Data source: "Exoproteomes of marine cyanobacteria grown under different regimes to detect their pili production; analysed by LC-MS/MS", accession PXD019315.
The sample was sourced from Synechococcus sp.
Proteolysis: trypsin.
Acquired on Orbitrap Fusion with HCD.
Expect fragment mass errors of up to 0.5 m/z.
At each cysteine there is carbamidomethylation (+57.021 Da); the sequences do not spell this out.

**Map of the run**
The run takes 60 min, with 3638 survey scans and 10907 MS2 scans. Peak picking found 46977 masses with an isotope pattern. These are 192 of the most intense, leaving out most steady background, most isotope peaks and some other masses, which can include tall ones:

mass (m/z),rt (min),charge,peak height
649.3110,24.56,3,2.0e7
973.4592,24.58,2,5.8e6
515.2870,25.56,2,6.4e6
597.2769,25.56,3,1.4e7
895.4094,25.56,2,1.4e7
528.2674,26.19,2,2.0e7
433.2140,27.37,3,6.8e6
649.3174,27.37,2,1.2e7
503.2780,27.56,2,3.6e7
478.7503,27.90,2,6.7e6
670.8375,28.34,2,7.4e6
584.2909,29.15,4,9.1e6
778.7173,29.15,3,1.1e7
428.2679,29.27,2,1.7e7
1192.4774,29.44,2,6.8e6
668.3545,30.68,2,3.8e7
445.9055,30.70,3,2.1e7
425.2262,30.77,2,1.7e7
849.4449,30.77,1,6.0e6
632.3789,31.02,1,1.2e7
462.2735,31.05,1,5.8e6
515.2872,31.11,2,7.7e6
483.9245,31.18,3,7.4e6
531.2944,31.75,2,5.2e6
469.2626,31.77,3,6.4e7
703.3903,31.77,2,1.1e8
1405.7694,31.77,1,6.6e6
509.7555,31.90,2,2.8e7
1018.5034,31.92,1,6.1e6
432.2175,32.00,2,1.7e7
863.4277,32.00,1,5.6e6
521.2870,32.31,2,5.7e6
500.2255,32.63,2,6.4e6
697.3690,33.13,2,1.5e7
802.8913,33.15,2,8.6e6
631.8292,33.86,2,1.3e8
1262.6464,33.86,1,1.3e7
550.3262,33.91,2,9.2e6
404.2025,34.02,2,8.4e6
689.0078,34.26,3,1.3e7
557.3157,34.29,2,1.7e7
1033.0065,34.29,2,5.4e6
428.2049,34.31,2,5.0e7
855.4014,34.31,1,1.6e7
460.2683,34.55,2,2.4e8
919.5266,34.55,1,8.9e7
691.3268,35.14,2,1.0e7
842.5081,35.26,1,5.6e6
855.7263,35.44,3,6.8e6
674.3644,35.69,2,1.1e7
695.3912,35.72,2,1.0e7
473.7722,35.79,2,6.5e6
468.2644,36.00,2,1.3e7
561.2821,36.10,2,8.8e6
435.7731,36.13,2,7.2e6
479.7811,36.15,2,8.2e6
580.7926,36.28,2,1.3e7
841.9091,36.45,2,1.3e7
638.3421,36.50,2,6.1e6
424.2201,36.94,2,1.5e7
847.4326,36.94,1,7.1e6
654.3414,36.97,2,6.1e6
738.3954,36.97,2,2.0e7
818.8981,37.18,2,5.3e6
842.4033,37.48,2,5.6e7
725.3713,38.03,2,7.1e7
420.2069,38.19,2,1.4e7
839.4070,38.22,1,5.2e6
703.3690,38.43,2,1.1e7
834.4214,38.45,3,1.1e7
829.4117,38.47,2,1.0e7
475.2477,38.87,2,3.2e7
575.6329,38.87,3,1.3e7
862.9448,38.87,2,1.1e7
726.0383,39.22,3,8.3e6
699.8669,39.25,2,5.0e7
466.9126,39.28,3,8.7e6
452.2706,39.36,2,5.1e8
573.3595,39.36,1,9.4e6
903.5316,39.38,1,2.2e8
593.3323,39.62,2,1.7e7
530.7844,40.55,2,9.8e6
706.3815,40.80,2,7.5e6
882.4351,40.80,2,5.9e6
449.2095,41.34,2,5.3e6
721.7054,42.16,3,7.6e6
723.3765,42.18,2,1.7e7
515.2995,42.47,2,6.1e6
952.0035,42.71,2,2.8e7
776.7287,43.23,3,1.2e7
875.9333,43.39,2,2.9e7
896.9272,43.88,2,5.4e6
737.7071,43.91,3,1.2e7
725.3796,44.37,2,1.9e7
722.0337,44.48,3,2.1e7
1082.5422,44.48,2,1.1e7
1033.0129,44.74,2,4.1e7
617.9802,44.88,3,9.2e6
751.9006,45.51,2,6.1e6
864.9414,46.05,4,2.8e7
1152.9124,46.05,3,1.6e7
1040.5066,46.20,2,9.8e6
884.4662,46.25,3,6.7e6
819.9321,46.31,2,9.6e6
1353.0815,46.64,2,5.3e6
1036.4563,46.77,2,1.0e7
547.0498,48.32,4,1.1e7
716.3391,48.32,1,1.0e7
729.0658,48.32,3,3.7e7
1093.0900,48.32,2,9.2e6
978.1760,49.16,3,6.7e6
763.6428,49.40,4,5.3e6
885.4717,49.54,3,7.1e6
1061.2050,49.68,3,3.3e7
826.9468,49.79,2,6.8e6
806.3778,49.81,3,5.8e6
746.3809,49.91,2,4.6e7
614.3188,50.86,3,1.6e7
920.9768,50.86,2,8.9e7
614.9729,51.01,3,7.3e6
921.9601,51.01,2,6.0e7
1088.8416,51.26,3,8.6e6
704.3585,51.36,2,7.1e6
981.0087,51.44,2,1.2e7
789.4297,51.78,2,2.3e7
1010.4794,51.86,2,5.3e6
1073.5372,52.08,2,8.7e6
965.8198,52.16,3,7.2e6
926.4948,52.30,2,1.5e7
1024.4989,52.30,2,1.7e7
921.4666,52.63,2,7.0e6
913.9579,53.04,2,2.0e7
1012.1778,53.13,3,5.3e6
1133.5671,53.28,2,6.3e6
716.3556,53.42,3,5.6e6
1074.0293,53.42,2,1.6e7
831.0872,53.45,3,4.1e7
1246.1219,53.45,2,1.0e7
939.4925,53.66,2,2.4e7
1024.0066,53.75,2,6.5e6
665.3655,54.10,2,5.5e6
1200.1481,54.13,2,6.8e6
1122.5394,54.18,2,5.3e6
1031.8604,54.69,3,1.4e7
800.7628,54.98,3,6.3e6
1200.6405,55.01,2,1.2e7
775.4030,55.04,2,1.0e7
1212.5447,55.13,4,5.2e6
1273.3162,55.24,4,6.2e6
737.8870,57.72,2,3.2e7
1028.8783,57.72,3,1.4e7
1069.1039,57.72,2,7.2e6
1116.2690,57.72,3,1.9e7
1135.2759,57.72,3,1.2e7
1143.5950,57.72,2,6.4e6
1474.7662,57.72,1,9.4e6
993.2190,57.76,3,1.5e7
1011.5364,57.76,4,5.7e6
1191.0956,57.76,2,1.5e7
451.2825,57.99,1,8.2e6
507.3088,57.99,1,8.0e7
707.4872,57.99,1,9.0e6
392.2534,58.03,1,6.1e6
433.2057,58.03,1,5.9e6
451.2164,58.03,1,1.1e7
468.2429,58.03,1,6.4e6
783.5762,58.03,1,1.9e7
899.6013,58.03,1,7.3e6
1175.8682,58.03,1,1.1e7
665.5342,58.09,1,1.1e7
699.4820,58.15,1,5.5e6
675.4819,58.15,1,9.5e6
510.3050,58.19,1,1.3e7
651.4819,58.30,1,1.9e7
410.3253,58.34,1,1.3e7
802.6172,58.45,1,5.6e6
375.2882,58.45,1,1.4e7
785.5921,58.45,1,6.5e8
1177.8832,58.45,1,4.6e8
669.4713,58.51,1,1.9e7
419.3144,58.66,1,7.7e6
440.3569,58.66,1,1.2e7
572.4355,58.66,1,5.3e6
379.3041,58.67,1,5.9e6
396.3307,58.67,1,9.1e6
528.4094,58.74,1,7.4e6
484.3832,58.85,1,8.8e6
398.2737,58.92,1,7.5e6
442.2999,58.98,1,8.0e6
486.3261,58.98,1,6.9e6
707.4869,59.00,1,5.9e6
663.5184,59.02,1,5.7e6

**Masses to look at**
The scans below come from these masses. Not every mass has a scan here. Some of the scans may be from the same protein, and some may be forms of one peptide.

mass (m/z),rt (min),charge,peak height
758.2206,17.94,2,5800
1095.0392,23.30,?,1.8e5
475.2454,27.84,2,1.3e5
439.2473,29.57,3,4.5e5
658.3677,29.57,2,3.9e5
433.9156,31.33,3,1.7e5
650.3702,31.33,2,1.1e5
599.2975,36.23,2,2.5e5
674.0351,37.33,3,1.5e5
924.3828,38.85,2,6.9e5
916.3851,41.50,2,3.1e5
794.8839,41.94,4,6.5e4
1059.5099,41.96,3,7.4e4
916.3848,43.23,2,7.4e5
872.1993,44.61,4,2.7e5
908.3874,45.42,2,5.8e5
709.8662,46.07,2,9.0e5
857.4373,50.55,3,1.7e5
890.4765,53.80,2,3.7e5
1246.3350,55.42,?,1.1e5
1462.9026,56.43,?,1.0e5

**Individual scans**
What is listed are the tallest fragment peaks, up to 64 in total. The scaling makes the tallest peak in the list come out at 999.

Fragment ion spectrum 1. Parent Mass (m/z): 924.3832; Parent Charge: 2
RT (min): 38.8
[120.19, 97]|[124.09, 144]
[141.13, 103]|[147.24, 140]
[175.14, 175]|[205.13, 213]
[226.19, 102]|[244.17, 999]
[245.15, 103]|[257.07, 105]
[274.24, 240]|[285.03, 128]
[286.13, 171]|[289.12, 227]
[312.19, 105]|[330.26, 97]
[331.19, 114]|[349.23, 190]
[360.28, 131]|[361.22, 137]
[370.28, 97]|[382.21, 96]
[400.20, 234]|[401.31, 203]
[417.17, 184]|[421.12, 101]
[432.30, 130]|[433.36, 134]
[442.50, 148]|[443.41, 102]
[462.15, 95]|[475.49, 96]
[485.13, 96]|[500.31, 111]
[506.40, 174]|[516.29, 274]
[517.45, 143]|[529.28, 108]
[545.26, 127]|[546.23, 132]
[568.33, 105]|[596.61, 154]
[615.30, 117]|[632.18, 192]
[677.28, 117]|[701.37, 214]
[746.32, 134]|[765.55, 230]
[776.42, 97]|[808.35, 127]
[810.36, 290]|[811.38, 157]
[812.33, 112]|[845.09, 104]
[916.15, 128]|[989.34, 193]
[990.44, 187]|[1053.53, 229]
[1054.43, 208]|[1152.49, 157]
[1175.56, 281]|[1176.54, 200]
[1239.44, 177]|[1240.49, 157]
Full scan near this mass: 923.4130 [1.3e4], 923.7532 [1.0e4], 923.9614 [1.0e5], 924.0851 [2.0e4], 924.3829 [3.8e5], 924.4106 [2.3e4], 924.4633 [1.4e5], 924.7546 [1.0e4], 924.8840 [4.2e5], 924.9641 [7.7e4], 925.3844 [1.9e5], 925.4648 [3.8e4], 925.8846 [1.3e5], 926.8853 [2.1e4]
Best match: GM(ox)GSFLSVCQGSDM(ox)DPK [very high]
Fragment ions: 120.19 = F immonium, 147.24 = y1, 205.13 = b2, 226.19 = y2-H2O, 244.17 = y2 or b3-H2O, 331.19 = b4-H2O, 349.23 = b4, 506.40 = y4, 765.55 = y7, 1053.53 = y9, 1152.49 = y10, 1239.44 = y11, 1240.49 = y11+i

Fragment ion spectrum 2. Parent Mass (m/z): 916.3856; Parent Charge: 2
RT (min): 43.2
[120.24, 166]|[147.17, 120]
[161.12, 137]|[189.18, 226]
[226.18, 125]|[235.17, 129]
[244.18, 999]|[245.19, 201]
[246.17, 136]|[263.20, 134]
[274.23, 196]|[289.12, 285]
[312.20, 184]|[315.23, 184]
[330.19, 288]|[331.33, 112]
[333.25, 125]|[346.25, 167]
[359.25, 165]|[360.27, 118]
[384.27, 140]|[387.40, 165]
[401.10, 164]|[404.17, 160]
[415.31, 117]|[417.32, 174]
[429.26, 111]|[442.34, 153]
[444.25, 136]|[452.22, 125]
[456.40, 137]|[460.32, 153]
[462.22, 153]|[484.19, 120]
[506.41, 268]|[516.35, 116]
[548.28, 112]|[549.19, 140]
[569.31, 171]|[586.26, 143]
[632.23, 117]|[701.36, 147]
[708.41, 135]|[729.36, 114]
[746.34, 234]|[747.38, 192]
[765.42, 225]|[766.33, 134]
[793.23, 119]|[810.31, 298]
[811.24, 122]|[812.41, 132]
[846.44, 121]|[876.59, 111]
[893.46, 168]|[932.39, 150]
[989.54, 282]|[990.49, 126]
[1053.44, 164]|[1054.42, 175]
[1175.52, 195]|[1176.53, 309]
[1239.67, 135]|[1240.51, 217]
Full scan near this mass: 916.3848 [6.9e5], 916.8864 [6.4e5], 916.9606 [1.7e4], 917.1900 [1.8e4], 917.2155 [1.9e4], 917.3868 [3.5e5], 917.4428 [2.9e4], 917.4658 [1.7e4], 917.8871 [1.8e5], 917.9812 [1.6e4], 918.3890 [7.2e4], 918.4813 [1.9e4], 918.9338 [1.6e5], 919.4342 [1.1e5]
Against scan 1, this peptide measures about 16.00 Da lighter. Shared peaks include that scan's y1, y4, y7, y9 and y11. Shifted by that mass: that scan's b2 to 189.18, b4 to 333.25.
Best match: GMGSFLSVCQGSDM(ox)DPK [very high]
Fragment ions: 120.24 = F immonium, 147.17 = y1, 161.12 = a2, 189.18 = b2, 226.18 = y2-H2O, 244.18 = y2, 246.17 = b3, 315.23 = b4-H2O, 333.25 = b4, 359.25 = y3, 452.22 = a5, 462.22 = b5-H2O, 506.41 = y4, 708.41 = y6, 765.42 = y7, 766.33 = y7+i, 893.46 = y8, 1053.44 = y9, 1239.67 = y11

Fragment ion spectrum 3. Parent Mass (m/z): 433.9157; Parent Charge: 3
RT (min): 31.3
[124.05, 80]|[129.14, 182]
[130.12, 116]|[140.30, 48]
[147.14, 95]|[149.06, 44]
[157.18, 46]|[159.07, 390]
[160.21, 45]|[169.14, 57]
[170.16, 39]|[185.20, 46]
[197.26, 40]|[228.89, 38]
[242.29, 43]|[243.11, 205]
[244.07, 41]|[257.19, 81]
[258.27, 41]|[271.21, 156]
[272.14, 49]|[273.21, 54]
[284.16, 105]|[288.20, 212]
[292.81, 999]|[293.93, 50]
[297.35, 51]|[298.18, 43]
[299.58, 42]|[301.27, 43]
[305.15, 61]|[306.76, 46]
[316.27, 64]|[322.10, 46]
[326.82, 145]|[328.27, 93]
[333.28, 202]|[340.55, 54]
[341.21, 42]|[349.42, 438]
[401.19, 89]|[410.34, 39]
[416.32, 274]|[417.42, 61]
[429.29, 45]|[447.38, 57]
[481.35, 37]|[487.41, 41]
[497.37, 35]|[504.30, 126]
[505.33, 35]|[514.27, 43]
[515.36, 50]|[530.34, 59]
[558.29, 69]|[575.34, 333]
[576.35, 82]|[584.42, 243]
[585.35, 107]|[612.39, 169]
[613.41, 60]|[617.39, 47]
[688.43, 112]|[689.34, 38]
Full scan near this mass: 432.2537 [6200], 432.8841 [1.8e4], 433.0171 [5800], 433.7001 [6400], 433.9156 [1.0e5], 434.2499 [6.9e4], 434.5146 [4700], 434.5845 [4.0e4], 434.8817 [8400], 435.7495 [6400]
Best match: MRKPVIAGNWK [very high]
Fragment ions: 129.14 = y1-H2O, 147.14 = y1, 159.07 = W immonium, 257.19 = b4²⁺, 271.21 = b2-NH3, 288.20 = b2 or y5²⁺, 306.76 = b5²⁺, 333.28 = y2, 416.32 = b3, 417.42 = b3+i, 429.29 = y3-H2O, 504.30 = y4, 505.33 = y4+i, 575.34 = y5, 576.35 = y5+i, 612.39 = b5, 613.41 = b5+i, 688.43 = y6, 689.34 = y6+i

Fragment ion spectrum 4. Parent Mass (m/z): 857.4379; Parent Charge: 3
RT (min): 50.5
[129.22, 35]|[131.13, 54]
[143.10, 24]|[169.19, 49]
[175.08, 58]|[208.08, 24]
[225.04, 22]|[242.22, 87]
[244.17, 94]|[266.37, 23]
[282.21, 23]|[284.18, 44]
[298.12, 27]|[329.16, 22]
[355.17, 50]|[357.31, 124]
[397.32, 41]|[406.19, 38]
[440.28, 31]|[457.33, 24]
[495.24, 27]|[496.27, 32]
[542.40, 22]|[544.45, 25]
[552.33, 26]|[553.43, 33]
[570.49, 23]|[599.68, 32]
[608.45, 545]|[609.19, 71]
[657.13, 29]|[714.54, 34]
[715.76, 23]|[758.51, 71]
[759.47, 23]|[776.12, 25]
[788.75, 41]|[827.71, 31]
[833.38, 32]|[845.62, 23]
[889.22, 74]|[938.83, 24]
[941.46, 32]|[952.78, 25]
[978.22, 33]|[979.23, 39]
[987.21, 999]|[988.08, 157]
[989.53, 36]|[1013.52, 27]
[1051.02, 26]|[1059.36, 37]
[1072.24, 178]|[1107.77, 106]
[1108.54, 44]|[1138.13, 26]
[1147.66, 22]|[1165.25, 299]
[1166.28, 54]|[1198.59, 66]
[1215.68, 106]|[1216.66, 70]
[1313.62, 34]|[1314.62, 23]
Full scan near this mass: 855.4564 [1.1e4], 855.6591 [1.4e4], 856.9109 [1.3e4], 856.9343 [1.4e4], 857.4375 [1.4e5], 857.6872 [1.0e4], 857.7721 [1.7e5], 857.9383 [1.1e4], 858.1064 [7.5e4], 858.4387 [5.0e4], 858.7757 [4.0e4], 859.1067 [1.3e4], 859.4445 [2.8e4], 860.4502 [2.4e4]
Best match: LQDAGIPVSLFVDPERGQLEACR [very high]
Fragment ions: 175.08 = y1, 242.22 = b2, 329.16 = a3, 357.31 = b3, 406.19 = y3, 608.45 = y10²⁺, 758.51 = y6-H2O, 833.38 = y7, 845.62 = y14²⁺, 938.83 = y16²⁺, 987.21 = y17²⁺, 989.53 = y8, 1072.24 = y19²⁺, 1107.77 = y20²⁺, 1165.25 = y21²⁺, 1215.68 = y10, 1216.66 = y10+i

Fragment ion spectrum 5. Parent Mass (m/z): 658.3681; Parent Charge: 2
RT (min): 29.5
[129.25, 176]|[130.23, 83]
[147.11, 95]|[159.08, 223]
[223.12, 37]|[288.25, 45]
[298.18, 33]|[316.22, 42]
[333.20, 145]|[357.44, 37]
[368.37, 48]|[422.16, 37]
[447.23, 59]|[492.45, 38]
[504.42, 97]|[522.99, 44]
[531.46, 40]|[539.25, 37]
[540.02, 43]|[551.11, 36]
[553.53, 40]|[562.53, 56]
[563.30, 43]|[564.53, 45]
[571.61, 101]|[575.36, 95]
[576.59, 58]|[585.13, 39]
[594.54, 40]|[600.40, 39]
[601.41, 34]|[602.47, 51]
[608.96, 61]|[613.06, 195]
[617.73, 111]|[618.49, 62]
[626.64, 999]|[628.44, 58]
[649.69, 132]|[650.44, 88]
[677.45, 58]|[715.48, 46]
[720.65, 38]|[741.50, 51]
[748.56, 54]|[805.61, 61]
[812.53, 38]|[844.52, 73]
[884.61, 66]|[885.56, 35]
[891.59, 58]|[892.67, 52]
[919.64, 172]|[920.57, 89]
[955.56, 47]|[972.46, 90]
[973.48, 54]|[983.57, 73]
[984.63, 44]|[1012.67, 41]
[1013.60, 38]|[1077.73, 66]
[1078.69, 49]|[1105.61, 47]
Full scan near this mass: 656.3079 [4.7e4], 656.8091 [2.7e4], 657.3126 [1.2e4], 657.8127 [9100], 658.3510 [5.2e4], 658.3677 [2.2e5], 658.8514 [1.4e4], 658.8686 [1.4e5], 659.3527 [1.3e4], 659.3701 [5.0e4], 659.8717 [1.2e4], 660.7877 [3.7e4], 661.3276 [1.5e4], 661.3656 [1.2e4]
Against scan 3, the neutral mass is about 16.00 Da heavier. Recurring here: that scan's y1, y2, y4 and y5. Shifted by that mass: scan 3's b5 to 628.44.
Best match: M(ox)RKPVIAGNWK [very high]
Fragment ions: 129.25 = y1-H2O, 147.11 = y1, 159.08 = W immonium, 288.25 = y5²⁺, 316.22 = y2-NH3, 333.20 = y2, 447.23 = y3, 504.42 = y4, 575.36 = y5, 600.40 = a5, 628.44 = b5, 649.69 = precursor-H2O²⁺, 741.50 = b6, 812.53 = b7, 884.61 = y8, 885.56 = y8+i, 955.56 = a9, 983.57 = b9, 984.63 = b9+i, 1012.67 = y9

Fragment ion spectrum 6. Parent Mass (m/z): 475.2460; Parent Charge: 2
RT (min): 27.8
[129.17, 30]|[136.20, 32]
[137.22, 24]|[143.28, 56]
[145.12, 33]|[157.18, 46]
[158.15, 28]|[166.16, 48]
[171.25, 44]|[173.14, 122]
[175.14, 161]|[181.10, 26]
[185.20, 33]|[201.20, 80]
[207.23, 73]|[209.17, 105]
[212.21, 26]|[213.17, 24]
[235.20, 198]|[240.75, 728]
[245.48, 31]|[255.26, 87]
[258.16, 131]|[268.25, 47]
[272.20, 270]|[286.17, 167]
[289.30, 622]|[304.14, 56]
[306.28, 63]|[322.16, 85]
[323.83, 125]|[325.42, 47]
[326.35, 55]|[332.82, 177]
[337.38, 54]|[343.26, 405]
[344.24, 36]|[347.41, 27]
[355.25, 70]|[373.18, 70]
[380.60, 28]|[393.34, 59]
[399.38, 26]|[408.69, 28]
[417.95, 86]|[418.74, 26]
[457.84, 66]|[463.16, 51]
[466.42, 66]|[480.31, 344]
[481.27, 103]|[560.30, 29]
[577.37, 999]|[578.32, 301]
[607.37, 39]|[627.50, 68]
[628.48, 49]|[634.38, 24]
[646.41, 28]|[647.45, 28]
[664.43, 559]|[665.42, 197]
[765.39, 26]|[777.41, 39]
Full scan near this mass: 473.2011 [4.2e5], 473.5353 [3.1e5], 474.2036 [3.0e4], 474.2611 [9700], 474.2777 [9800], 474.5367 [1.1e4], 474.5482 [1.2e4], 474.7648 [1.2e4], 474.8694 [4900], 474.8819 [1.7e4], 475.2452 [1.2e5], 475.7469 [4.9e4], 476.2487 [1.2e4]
Best match: DGLSPHAPR [very high]
Fragment ions: 145.12 = a2, 157.18 = y1-H2O, 173.14 = b2, 175.14 = y1, 240.75 = y4²⁺, 255.26 = y2-NH3, 258.16 = a3, 268.25 = b3-H2O, 272.20 = y2, 286.17 = b3, 289.30 = y5²⁺, 323.83 = y6-H2O²⁺, 332.82 = y6²⁺, 343.26 = y3, 355.25 = b4-H2O, 373.18 = b4, 417.95 = y8²⁺, 480.31 = y4, 481.27 = y4+i, 560.30 = y5-NH3, 577.37 = y5, 578.32 = y5+i, 607.37 = b6, 646.41 = y6-H2O, 647.45 = y6-NH3, 664.43 = y6, 665.42 = y6+i, 777.41 = y7

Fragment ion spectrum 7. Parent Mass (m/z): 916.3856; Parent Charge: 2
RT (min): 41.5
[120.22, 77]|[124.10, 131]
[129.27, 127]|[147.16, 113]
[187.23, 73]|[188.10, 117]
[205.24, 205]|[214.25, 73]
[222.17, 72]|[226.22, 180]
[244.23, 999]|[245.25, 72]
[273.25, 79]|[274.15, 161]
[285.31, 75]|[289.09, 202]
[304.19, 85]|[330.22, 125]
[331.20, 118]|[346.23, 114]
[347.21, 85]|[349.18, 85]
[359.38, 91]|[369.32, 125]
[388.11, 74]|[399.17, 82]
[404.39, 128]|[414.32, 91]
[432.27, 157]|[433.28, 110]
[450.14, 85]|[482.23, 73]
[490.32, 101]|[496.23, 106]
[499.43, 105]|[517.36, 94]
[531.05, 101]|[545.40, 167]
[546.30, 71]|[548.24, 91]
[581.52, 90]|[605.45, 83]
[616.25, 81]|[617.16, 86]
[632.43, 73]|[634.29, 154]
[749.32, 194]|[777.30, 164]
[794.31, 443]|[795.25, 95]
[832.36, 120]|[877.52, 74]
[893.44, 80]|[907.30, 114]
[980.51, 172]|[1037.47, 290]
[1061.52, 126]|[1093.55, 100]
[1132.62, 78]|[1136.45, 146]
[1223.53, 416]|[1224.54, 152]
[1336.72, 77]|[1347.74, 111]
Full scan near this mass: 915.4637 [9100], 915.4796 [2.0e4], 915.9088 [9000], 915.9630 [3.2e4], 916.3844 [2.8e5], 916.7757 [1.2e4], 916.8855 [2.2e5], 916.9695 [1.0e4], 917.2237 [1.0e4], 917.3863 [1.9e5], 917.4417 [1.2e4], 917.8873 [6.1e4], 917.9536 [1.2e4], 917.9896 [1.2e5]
Same precursor as scan 2, but 2 min earlier. A modification may sit on another residue here, which would move the fragments between the two sites. Shared peaks include that scan's y1, y2 and y3.
Best match: GM(ox)GSFLSVCQGSDMDPK [very high]
Fragment ions: 120.22 = F immonium, 147.16 = y1, 187.23 = b2-H2O, 188.10 = b2-NH3, 205.24 = b2, 226.22 = y2-H2O, 244.23 = y2, 349.18 = b4, 359.38 = y3, 490.32 = y4, 496.23 = b5, 605.45 = y5, 749.32 = y7, 877.52 = y8, 907.30 = precursor-H2O²⁺, 1037.47 = y9, 1136.45 = y10, 1223.53 = y11, 1224.54 = y11+i, 1336.72 = y12

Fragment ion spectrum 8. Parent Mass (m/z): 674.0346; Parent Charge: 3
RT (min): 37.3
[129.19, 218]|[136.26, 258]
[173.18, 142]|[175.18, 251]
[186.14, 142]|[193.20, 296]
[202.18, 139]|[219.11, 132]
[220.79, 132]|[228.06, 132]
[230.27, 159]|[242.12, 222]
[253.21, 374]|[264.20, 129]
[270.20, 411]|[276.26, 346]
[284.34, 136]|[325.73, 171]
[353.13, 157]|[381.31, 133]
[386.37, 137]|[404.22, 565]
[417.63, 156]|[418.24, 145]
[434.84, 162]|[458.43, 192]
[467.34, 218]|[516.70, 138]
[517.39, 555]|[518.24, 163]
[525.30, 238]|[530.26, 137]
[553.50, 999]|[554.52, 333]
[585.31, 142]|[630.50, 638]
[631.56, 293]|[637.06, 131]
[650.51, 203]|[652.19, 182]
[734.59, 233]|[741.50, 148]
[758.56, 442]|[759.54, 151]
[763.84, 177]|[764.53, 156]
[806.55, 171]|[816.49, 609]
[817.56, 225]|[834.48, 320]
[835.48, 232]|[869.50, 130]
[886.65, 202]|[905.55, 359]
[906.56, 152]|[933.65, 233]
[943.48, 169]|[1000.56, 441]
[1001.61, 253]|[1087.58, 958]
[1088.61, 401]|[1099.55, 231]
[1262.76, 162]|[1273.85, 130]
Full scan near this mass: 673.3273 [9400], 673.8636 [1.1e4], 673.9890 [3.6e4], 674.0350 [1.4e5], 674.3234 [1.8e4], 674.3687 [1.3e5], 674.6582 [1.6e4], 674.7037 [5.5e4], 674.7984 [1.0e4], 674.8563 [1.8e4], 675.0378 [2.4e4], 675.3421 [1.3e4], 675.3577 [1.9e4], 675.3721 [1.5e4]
Best match: LRPGEPPSVSGGQQLLQTR [very high]
Fragment ions: 175.18 = y1, 253.21 = b2-NH3, 270.20 = b2, 276.26 = y2, 325.73 = b6²⁺, 404.22 = y3, 458.43 = b9-H2O²⁺, 467.34 = b9²⁺, 517.39 = y4, 518.24 = y4+i, 553.50 = b5, 554.52 = b5+i, 630.50 = y5, 631.56 = y5+i, 650.51 = b6, 734.59 = y14²⁺, 741.50 = y6-NH3, 758.56 = y6, 759.54 = y6+i, 806.55 = a8, 816.49 = b8-H2O, 817.56 = b8-H2O+i, 834.48 = b8, 869.50 = y7-NH3, 886.65 = y7, 933.65 = b9, 943.48 = y8, 1000.56 = y9, 1001.61 = y9+i, 1087.58 = y10, 1088.61 = y10+i, 1262.76 = b13, 1273.85 = y12

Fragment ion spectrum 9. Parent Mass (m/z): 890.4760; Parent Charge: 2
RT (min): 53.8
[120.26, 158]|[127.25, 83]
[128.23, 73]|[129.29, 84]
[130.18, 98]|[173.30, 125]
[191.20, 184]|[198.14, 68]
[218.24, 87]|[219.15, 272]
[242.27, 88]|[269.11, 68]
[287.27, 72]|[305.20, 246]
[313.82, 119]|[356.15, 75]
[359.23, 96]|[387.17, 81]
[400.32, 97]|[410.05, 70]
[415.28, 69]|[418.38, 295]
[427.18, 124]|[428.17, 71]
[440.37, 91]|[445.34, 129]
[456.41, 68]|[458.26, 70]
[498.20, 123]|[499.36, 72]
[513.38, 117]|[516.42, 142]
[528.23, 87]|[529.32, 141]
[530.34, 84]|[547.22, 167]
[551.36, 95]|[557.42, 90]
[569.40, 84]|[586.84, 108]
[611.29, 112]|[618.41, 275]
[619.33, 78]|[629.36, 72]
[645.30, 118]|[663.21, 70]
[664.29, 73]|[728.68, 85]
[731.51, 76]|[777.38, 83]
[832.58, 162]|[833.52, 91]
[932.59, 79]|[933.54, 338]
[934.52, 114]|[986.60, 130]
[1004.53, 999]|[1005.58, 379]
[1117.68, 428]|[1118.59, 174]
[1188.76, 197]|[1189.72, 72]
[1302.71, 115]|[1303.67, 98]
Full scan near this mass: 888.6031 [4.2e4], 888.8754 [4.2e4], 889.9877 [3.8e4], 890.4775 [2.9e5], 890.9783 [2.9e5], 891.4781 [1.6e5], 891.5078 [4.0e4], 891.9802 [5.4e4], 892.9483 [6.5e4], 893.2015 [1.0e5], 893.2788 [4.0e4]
Best match: FATGTNAIATTLAELSAK [very high]
Fragment ions: 130.18 = y1-NH3, 191.20 = a2, 218.24 = y2, 219.15 = b2, 287.27 = y3-H2O, 305.20 = y3, 359.23 = b4-H2O, 400.32 = y4-H2O, 418.38 = y4, 458.26 = y9-H2O²⁺, 529.32 = y5-H2O, 547.22 = y5, 618.41 = y6, 619.33 = y6+i, 645.30 = b7-H2O, 663.21 = b7, 731.51 = y7, 832.58 = y8, 833.52 = y8+i, 933.54 = y9, 934.52 = y9+i, 986.60 = y10-H2O, 1004.53 = y10, 1005.58 = y10+i, 1117.68 = y11, 1118.59 = y11+i, 1188.76 = y12, 1189.72 = y12+i, 1302.71 = y13, 1303.67 = y13+i

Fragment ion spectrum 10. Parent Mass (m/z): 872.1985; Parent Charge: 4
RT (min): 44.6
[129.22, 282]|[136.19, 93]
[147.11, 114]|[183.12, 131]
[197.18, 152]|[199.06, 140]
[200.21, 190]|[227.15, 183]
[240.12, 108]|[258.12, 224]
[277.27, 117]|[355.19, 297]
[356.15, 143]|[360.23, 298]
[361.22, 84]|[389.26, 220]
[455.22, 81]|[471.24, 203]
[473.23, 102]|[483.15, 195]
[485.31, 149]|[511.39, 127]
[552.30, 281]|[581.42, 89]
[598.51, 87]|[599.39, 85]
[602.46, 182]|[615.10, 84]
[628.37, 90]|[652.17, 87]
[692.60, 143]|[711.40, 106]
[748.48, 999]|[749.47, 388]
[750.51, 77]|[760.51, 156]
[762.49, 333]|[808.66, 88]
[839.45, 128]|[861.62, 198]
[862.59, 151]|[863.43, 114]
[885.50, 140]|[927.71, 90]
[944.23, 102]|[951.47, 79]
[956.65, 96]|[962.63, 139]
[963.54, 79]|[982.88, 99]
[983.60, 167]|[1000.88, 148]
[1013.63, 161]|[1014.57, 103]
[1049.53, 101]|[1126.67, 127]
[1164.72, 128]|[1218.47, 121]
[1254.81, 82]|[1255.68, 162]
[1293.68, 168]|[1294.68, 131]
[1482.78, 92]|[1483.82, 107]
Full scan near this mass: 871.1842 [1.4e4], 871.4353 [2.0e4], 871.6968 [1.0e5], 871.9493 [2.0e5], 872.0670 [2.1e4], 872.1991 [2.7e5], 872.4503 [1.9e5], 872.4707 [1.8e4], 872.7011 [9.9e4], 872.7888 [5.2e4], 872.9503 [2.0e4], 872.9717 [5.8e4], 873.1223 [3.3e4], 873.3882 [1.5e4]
Best match: AQESILKDAGIEQVKPEQPEEDSTLPVYLEK selected as M+2 [very high]
Fragment ions: 129.22 = y1-H2O, 136.19 = Y immonium, 147.11 = y1, 183.12 = b2-NH3, 200.21 = b2, 389.26 = y3, 552.30 = y4, 628.37 = b12²⁺, 692.60 = b13²⁺, 748.48 = y6, 749.47 = y6+i, 760.51 = y13²⁺, 861.62 = y7, 885.50 = b8, 956.65 = b9, 962.63 = y8, 963.54 = y8+i, 1013.63 = b10, 1014.57 = b10+i, 1049.53 = y9, 1126.67 = b11, 1164.72 = y10, 1218.47 = b22²⁺, 1255.68 = b12, 1293.68 = y11, 1294.68 = y11+i, 1482.78 = b14, 1483.82 = b14+i

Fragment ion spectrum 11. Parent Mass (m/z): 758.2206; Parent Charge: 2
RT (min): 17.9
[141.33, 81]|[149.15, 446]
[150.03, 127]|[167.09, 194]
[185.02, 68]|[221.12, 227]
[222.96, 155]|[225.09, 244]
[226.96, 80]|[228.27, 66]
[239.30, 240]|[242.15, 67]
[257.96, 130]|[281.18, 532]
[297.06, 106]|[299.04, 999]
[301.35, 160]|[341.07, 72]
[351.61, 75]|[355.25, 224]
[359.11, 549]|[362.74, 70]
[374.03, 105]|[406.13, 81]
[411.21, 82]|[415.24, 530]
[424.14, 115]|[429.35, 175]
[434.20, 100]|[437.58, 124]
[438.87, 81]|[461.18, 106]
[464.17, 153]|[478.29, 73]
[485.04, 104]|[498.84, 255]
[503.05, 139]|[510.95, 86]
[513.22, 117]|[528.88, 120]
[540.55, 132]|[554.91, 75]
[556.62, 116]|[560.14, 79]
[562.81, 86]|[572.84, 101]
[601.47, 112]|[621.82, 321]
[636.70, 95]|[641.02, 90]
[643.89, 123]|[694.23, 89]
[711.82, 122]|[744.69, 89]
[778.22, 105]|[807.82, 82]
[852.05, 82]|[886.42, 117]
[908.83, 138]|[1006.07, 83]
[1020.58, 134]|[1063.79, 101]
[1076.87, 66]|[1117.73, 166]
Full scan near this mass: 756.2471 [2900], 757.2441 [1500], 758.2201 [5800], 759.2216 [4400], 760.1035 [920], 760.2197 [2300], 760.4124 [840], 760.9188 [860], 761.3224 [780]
Best match: unassigned

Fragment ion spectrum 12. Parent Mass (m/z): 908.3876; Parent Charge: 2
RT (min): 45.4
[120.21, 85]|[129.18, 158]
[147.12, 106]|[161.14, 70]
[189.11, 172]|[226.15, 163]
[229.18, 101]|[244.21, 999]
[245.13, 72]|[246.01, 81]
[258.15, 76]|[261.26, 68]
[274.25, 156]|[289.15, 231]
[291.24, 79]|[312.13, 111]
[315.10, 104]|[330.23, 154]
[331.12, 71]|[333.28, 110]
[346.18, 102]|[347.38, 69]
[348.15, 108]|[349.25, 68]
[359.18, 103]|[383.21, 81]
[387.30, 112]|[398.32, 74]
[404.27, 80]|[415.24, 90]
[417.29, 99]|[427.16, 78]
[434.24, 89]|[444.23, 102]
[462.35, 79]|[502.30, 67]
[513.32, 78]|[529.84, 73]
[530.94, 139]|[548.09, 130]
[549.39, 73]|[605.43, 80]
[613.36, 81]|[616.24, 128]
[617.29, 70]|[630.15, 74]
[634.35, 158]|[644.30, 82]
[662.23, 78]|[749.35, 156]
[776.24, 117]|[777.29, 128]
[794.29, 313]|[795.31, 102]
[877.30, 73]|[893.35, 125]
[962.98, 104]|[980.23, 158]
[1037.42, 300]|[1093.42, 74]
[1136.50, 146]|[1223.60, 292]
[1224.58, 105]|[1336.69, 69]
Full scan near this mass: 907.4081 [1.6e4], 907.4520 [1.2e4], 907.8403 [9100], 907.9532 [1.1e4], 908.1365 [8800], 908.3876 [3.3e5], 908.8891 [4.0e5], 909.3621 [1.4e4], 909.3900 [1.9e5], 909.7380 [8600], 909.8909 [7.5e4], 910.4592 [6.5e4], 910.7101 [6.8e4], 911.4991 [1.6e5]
Relative to scan 2, the neutral mass is about 16.00 Da lighter. Recurring here: scan 2's b2, b3, b4, y1, y2 and y3. Shifted by that mass: that scan's y7 to 749.35, y8 to 877.30, y9 to 1037.42, y11 to 1223.60.
Best match: GMGSFLSVCQGSDMDPK [very high]
Fragment ions: 120.21 = F immonium, 129.18 = y1-H2O, 147.12 = y1, 161.14 = a2, 189.11 = b2, 226.15 = y2-H2O, 244.21 = y2, 246.01 = b3, 315.10 = b4-H2O, 333.28 = b4, 359.18 = y3, 462.35 = b5-H2O, 605.43 = y5, 662.23 = b7-H2O, 749.35 = y7, 877.30 = y8, 1037.42 = y9, 1136.50 = y10, 1223.60 = y11, 1224.58 = y11+i, 1336.69 = y12

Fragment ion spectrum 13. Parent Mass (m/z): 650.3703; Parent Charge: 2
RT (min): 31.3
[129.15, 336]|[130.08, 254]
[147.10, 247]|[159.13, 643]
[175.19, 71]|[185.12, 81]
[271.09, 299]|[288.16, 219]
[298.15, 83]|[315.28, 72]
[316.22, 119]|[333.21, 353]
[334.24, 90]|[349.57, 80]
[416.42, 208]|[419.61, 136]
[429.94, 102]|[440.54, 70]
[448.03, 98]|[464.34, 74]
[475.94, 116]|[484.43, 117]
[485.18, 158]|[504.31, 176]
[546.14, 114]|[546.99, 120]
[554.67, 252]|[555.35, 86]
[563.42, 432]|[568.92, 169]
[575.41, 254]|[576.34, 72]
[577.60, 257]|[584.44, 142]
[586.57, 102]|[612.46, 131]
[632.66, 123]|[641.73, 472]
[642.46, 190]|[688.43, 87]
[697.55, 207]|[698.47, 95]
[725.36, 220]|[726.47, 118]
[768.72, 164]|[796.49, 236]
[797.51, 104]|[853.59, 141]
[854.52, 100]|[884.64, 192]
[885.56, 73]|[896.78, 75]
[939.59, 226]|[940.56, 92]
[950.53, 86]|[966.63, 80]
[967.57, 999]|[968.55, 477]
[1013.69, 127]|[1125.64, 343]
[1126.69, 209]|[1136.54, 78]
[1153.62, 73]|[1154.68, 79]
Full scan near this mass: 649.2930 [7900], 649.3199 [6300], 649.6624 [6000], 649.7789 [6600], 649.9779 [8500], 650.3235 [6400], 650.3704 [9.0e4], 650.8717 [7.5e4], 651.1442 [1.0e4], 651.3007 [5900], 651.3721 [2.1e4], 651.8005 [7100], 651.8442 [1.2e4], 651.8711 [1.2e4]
Same neutral mass as scan 3, in a different charge state and at about the same time. The peaks in common include scan 3's b5, y1, y2, y4, y5 and y6.
Best match: MRKPVIAGNWK [very high]
Fragment ions: 129.15 = y1-H2O, 147.10 = y1, 159.13 = W immonium, 271.09 = b2-NH3, 288.16 = b2, 315.28 = y2-H2O, 316.22 = y2-NH3, 333.21 = y2, 484.43 = b9²⁺, 504.31 = y4, 575.41 = y5, 576.34 = y5+i, 612.46 = b5, 641.73 = precursor-H2O²⁺, 688.43 = y6, 725.36 = b6, 726.47 = b6+i, 796.49 = b7, 797.51 = b7+i, 853.59 = b8, 854.52 = b8+i, 884.64 = y8, 885.56 = y8+i, 939.59 = a9, 950.53 = b9-NH3, 967.57 = b9, 968.55 = b9+i, 1125.64 = a10, 1136.54 = b10-NH3, 1153.62 = b10

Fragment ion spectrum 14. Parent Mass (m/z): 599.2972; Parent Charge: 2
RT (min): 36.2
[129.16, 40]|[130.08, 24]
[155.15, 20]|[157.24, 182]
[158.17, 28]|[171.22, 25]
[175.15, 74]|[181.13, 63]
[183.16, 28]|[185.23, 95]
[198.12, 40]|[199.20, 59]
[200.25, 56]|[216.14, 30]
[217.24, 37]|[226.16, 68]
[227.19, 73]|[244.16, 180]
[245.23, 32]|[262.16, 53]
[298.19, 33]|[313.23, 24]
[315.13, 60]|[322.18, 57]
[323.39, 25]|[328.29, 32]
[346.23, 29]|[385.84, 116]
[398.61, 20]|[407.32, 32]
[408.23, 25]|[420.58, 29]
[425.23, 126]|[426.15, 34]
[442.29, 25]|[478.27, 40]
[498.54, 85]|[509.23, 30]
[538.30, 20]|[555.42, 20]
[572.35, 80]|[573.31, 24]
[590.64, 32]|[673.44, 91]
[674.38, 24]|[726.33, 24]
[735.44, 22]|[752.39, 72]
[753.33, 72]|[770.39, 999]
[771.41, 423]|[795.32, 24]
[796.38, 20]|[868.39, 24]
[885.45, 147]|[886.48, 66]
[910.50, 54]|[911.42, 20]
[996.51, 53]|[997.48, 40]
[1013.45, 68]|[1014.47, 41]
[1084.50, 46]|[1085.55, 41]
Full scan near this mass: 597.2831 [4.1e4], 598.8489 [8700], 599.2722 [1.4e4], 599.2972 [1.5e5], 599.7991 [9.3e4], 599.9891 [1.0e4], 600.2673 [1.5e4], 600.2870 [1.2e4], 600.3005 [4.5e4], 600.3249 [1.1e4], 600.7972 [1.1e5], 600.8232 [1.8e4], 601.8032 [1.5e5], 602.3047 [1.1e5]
Best match: LAQDPTFYSR [very high]
Fragment ions: 157.24 = a2 or y1-H2O, 175.15 = y1, 185.23 = b2, 244.16 = y2-H2O, 262.16 = y2, 313.23 = b3, 385.84 = y6²⁺, 407.32 = y3-H2O, 425.23 = y3, 426.15 = y3+i, 498.54 = y8-H2O²⁺, 572.35 = y4, 573.31 = y4+i, 673.44 = y5, 674.38 = y5+i, 752.39 = y6-H2O, 770.39 = y6, 771.41 = y6+i, 868.39 = y7-NH3, 885.45 = y7, 886.48 = y7+i, 996.51 = y8-NH3, 997.48 = y8-NH3+i, 1013.45 = y8, 1014.47 = y8+i, 1084.50 = y9

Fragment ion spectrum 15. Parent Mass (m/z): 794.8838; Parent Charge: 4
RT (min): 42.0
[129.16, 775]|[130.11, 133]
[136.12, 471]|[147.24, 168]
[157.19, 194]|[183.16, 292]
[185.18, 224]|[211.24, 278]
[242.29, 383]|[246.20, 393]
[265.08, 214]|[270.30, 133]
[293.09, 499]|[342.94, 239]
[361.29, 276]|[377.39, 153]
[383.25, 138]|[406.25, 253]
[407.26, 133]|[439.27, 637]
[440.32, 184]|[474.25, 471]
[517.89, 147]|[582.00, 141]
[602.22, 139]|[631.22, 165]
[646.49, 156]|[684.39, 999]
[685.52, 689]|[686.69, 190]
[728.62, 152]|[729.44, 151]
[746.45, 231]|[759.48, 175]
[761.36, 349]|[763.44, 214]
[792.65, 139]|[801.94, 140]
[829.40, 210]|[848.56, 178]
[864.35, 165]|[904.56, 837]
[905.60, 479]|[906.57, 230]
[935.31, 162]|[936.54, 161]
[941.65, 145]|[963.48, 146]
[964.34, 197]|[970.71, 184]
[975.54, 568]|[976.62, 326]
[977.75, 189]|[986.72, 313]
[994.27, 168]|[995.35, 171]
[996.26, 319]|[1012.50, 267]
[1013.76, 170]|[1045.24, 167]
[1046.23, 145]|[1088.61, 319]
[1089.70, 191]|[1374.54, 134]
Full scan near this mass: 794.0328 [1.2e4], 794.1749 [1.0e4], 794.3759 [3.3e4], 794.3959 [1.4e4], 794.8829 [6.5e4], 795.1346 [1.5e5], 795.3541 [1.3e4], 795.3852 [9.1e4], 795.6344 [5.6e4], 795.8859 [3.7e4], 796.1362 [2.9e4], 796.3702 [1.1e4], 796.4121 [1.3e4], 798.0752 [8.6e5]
Best match: EYIKPSEM(ox)GM(ox)KETCESGVIAGYPLIDVK [very high]
Fragment ions: 129.16 = y1-H2O, 136.12 = Y immonium, 147.24 = y1 or b2²⁺, 246.20 = y2, 265.08 = a2, 293.09 = b2, 342.94 = y6²⁺, 361.29 = y3, 406.25 = b3, 474.25 = y4, 631.22 = b5, 684.39 = y6, 801.94 = y15-H2O²⁺, 829.40 = b7-H2O or y7-H2O, 864.35 = b23³⁺, 904.56 = y8, 905.60 = y8+i, 975.54 = y9, 976.62 = y9+i, 995.35 = b17²⁺, 1045.24 = b18²⁺, 1088.61 = y10, 1089.70 = y10+i

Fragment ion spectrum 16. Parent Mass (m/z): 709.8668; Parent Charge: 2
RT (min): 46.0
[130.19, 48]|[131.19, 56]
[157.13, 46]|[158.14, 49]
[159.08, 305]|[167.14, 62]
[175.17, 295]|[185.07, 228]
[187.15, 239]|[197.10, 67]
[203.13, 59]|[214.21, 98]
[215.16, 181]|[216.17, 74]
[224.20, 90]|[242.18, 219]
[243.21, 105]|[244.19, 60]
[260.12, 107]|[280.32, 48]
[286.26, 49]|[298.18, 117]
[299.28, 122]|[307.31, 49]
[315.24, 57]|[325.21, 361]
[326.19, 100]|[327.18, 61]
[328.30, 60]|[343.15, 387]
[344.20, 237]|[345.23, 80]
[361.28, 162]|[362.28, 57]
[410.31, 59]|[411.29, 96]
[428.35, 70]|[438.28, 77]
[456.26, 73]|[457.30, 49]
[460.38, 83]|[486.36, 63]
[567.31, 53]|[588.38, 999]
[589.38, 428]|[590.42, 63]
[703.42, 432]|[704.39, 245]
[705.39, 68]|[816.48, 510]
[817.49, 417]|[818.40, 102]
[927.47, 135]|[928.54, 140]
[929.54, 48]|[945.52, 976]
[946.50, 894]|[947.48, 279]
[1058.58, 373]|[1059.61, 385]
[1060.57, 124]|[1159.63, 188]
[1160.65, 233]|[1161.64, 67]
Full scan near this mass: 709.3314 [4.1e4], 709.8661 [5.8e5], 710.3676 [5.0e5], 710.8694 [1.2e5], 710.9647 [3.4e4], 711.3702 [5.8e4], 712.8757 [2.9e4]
Best match: TGTTIELDGAVWR [low]; alternatively TGTTIEIDGAVWR [low]
These differ only by I and L, which have the same mass.
Fragment ions (best match): 131.19 = a2, 157.13 = y1-H2O, 158.14 = y1-NH3, 175.17 = y1, 242.18 = b3-H2O, 260.12 = b3, 343.15 = b4-H2O or y2-H2O, 361.28 = y2 or b4, 456.26 = b5-H2O, 460.38 = y3, 588.38 = y5, 589.38 = y5+i, 703.42 = y6, 704.39 = y6+i, 816.48 = y7, 927.47 = y8-H2O, 928.54 = y8-NH3, 929.54 = y8-NH3+i, 945.52 = y8, 1058.58 = y9, 1159.63 = y10

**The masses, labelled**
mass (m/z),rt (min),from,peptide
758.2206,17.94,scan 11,unknown
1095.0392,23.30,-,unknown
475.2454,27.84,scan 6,DGLSPHAPR
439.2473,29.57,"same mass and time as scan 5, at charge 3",M(ox)RKPVIAGNWK
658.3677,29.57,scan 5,M(ox)RKPVIAGNWK
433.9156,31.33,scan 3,MRKPVIAGNWK
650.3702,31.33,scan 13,MRKPVIAGNWK
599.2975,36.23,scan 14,LAQDPTFYSR
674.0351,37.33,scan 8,LRPGEPPSVSGGQQLLQTR
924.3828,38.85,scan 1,GM(ox)GSFLSVCQGSDM(ox)DPK
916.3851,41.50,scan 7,GM(ox)GSFLSVCQGSDMDPK
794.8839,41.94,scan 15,EYIKPSEM(ox)GM(ox)KETCESGVIAGYPLIDVK
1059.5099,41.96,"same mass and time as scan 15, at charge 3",EYIKPSEM(ox)GM(ox)KETCESGVIAGYPLIDVK
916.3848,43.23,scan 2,GMGSFLSVCQGSDM(ox)DPK
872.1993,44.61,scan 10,AQESILKDAGIEQVKPEQPEEDSTLPVYLEK selected as M+2
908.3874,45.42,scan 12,GMGSFLSVCQGSDMDPK
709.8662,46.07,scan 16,TGTTIELDGAVWR (I or L uncertain)
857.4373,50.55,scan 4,LQDAGIPVSLFVDPERGQLEACR
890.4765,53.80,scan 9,FATGTNAIATTLAELSAK
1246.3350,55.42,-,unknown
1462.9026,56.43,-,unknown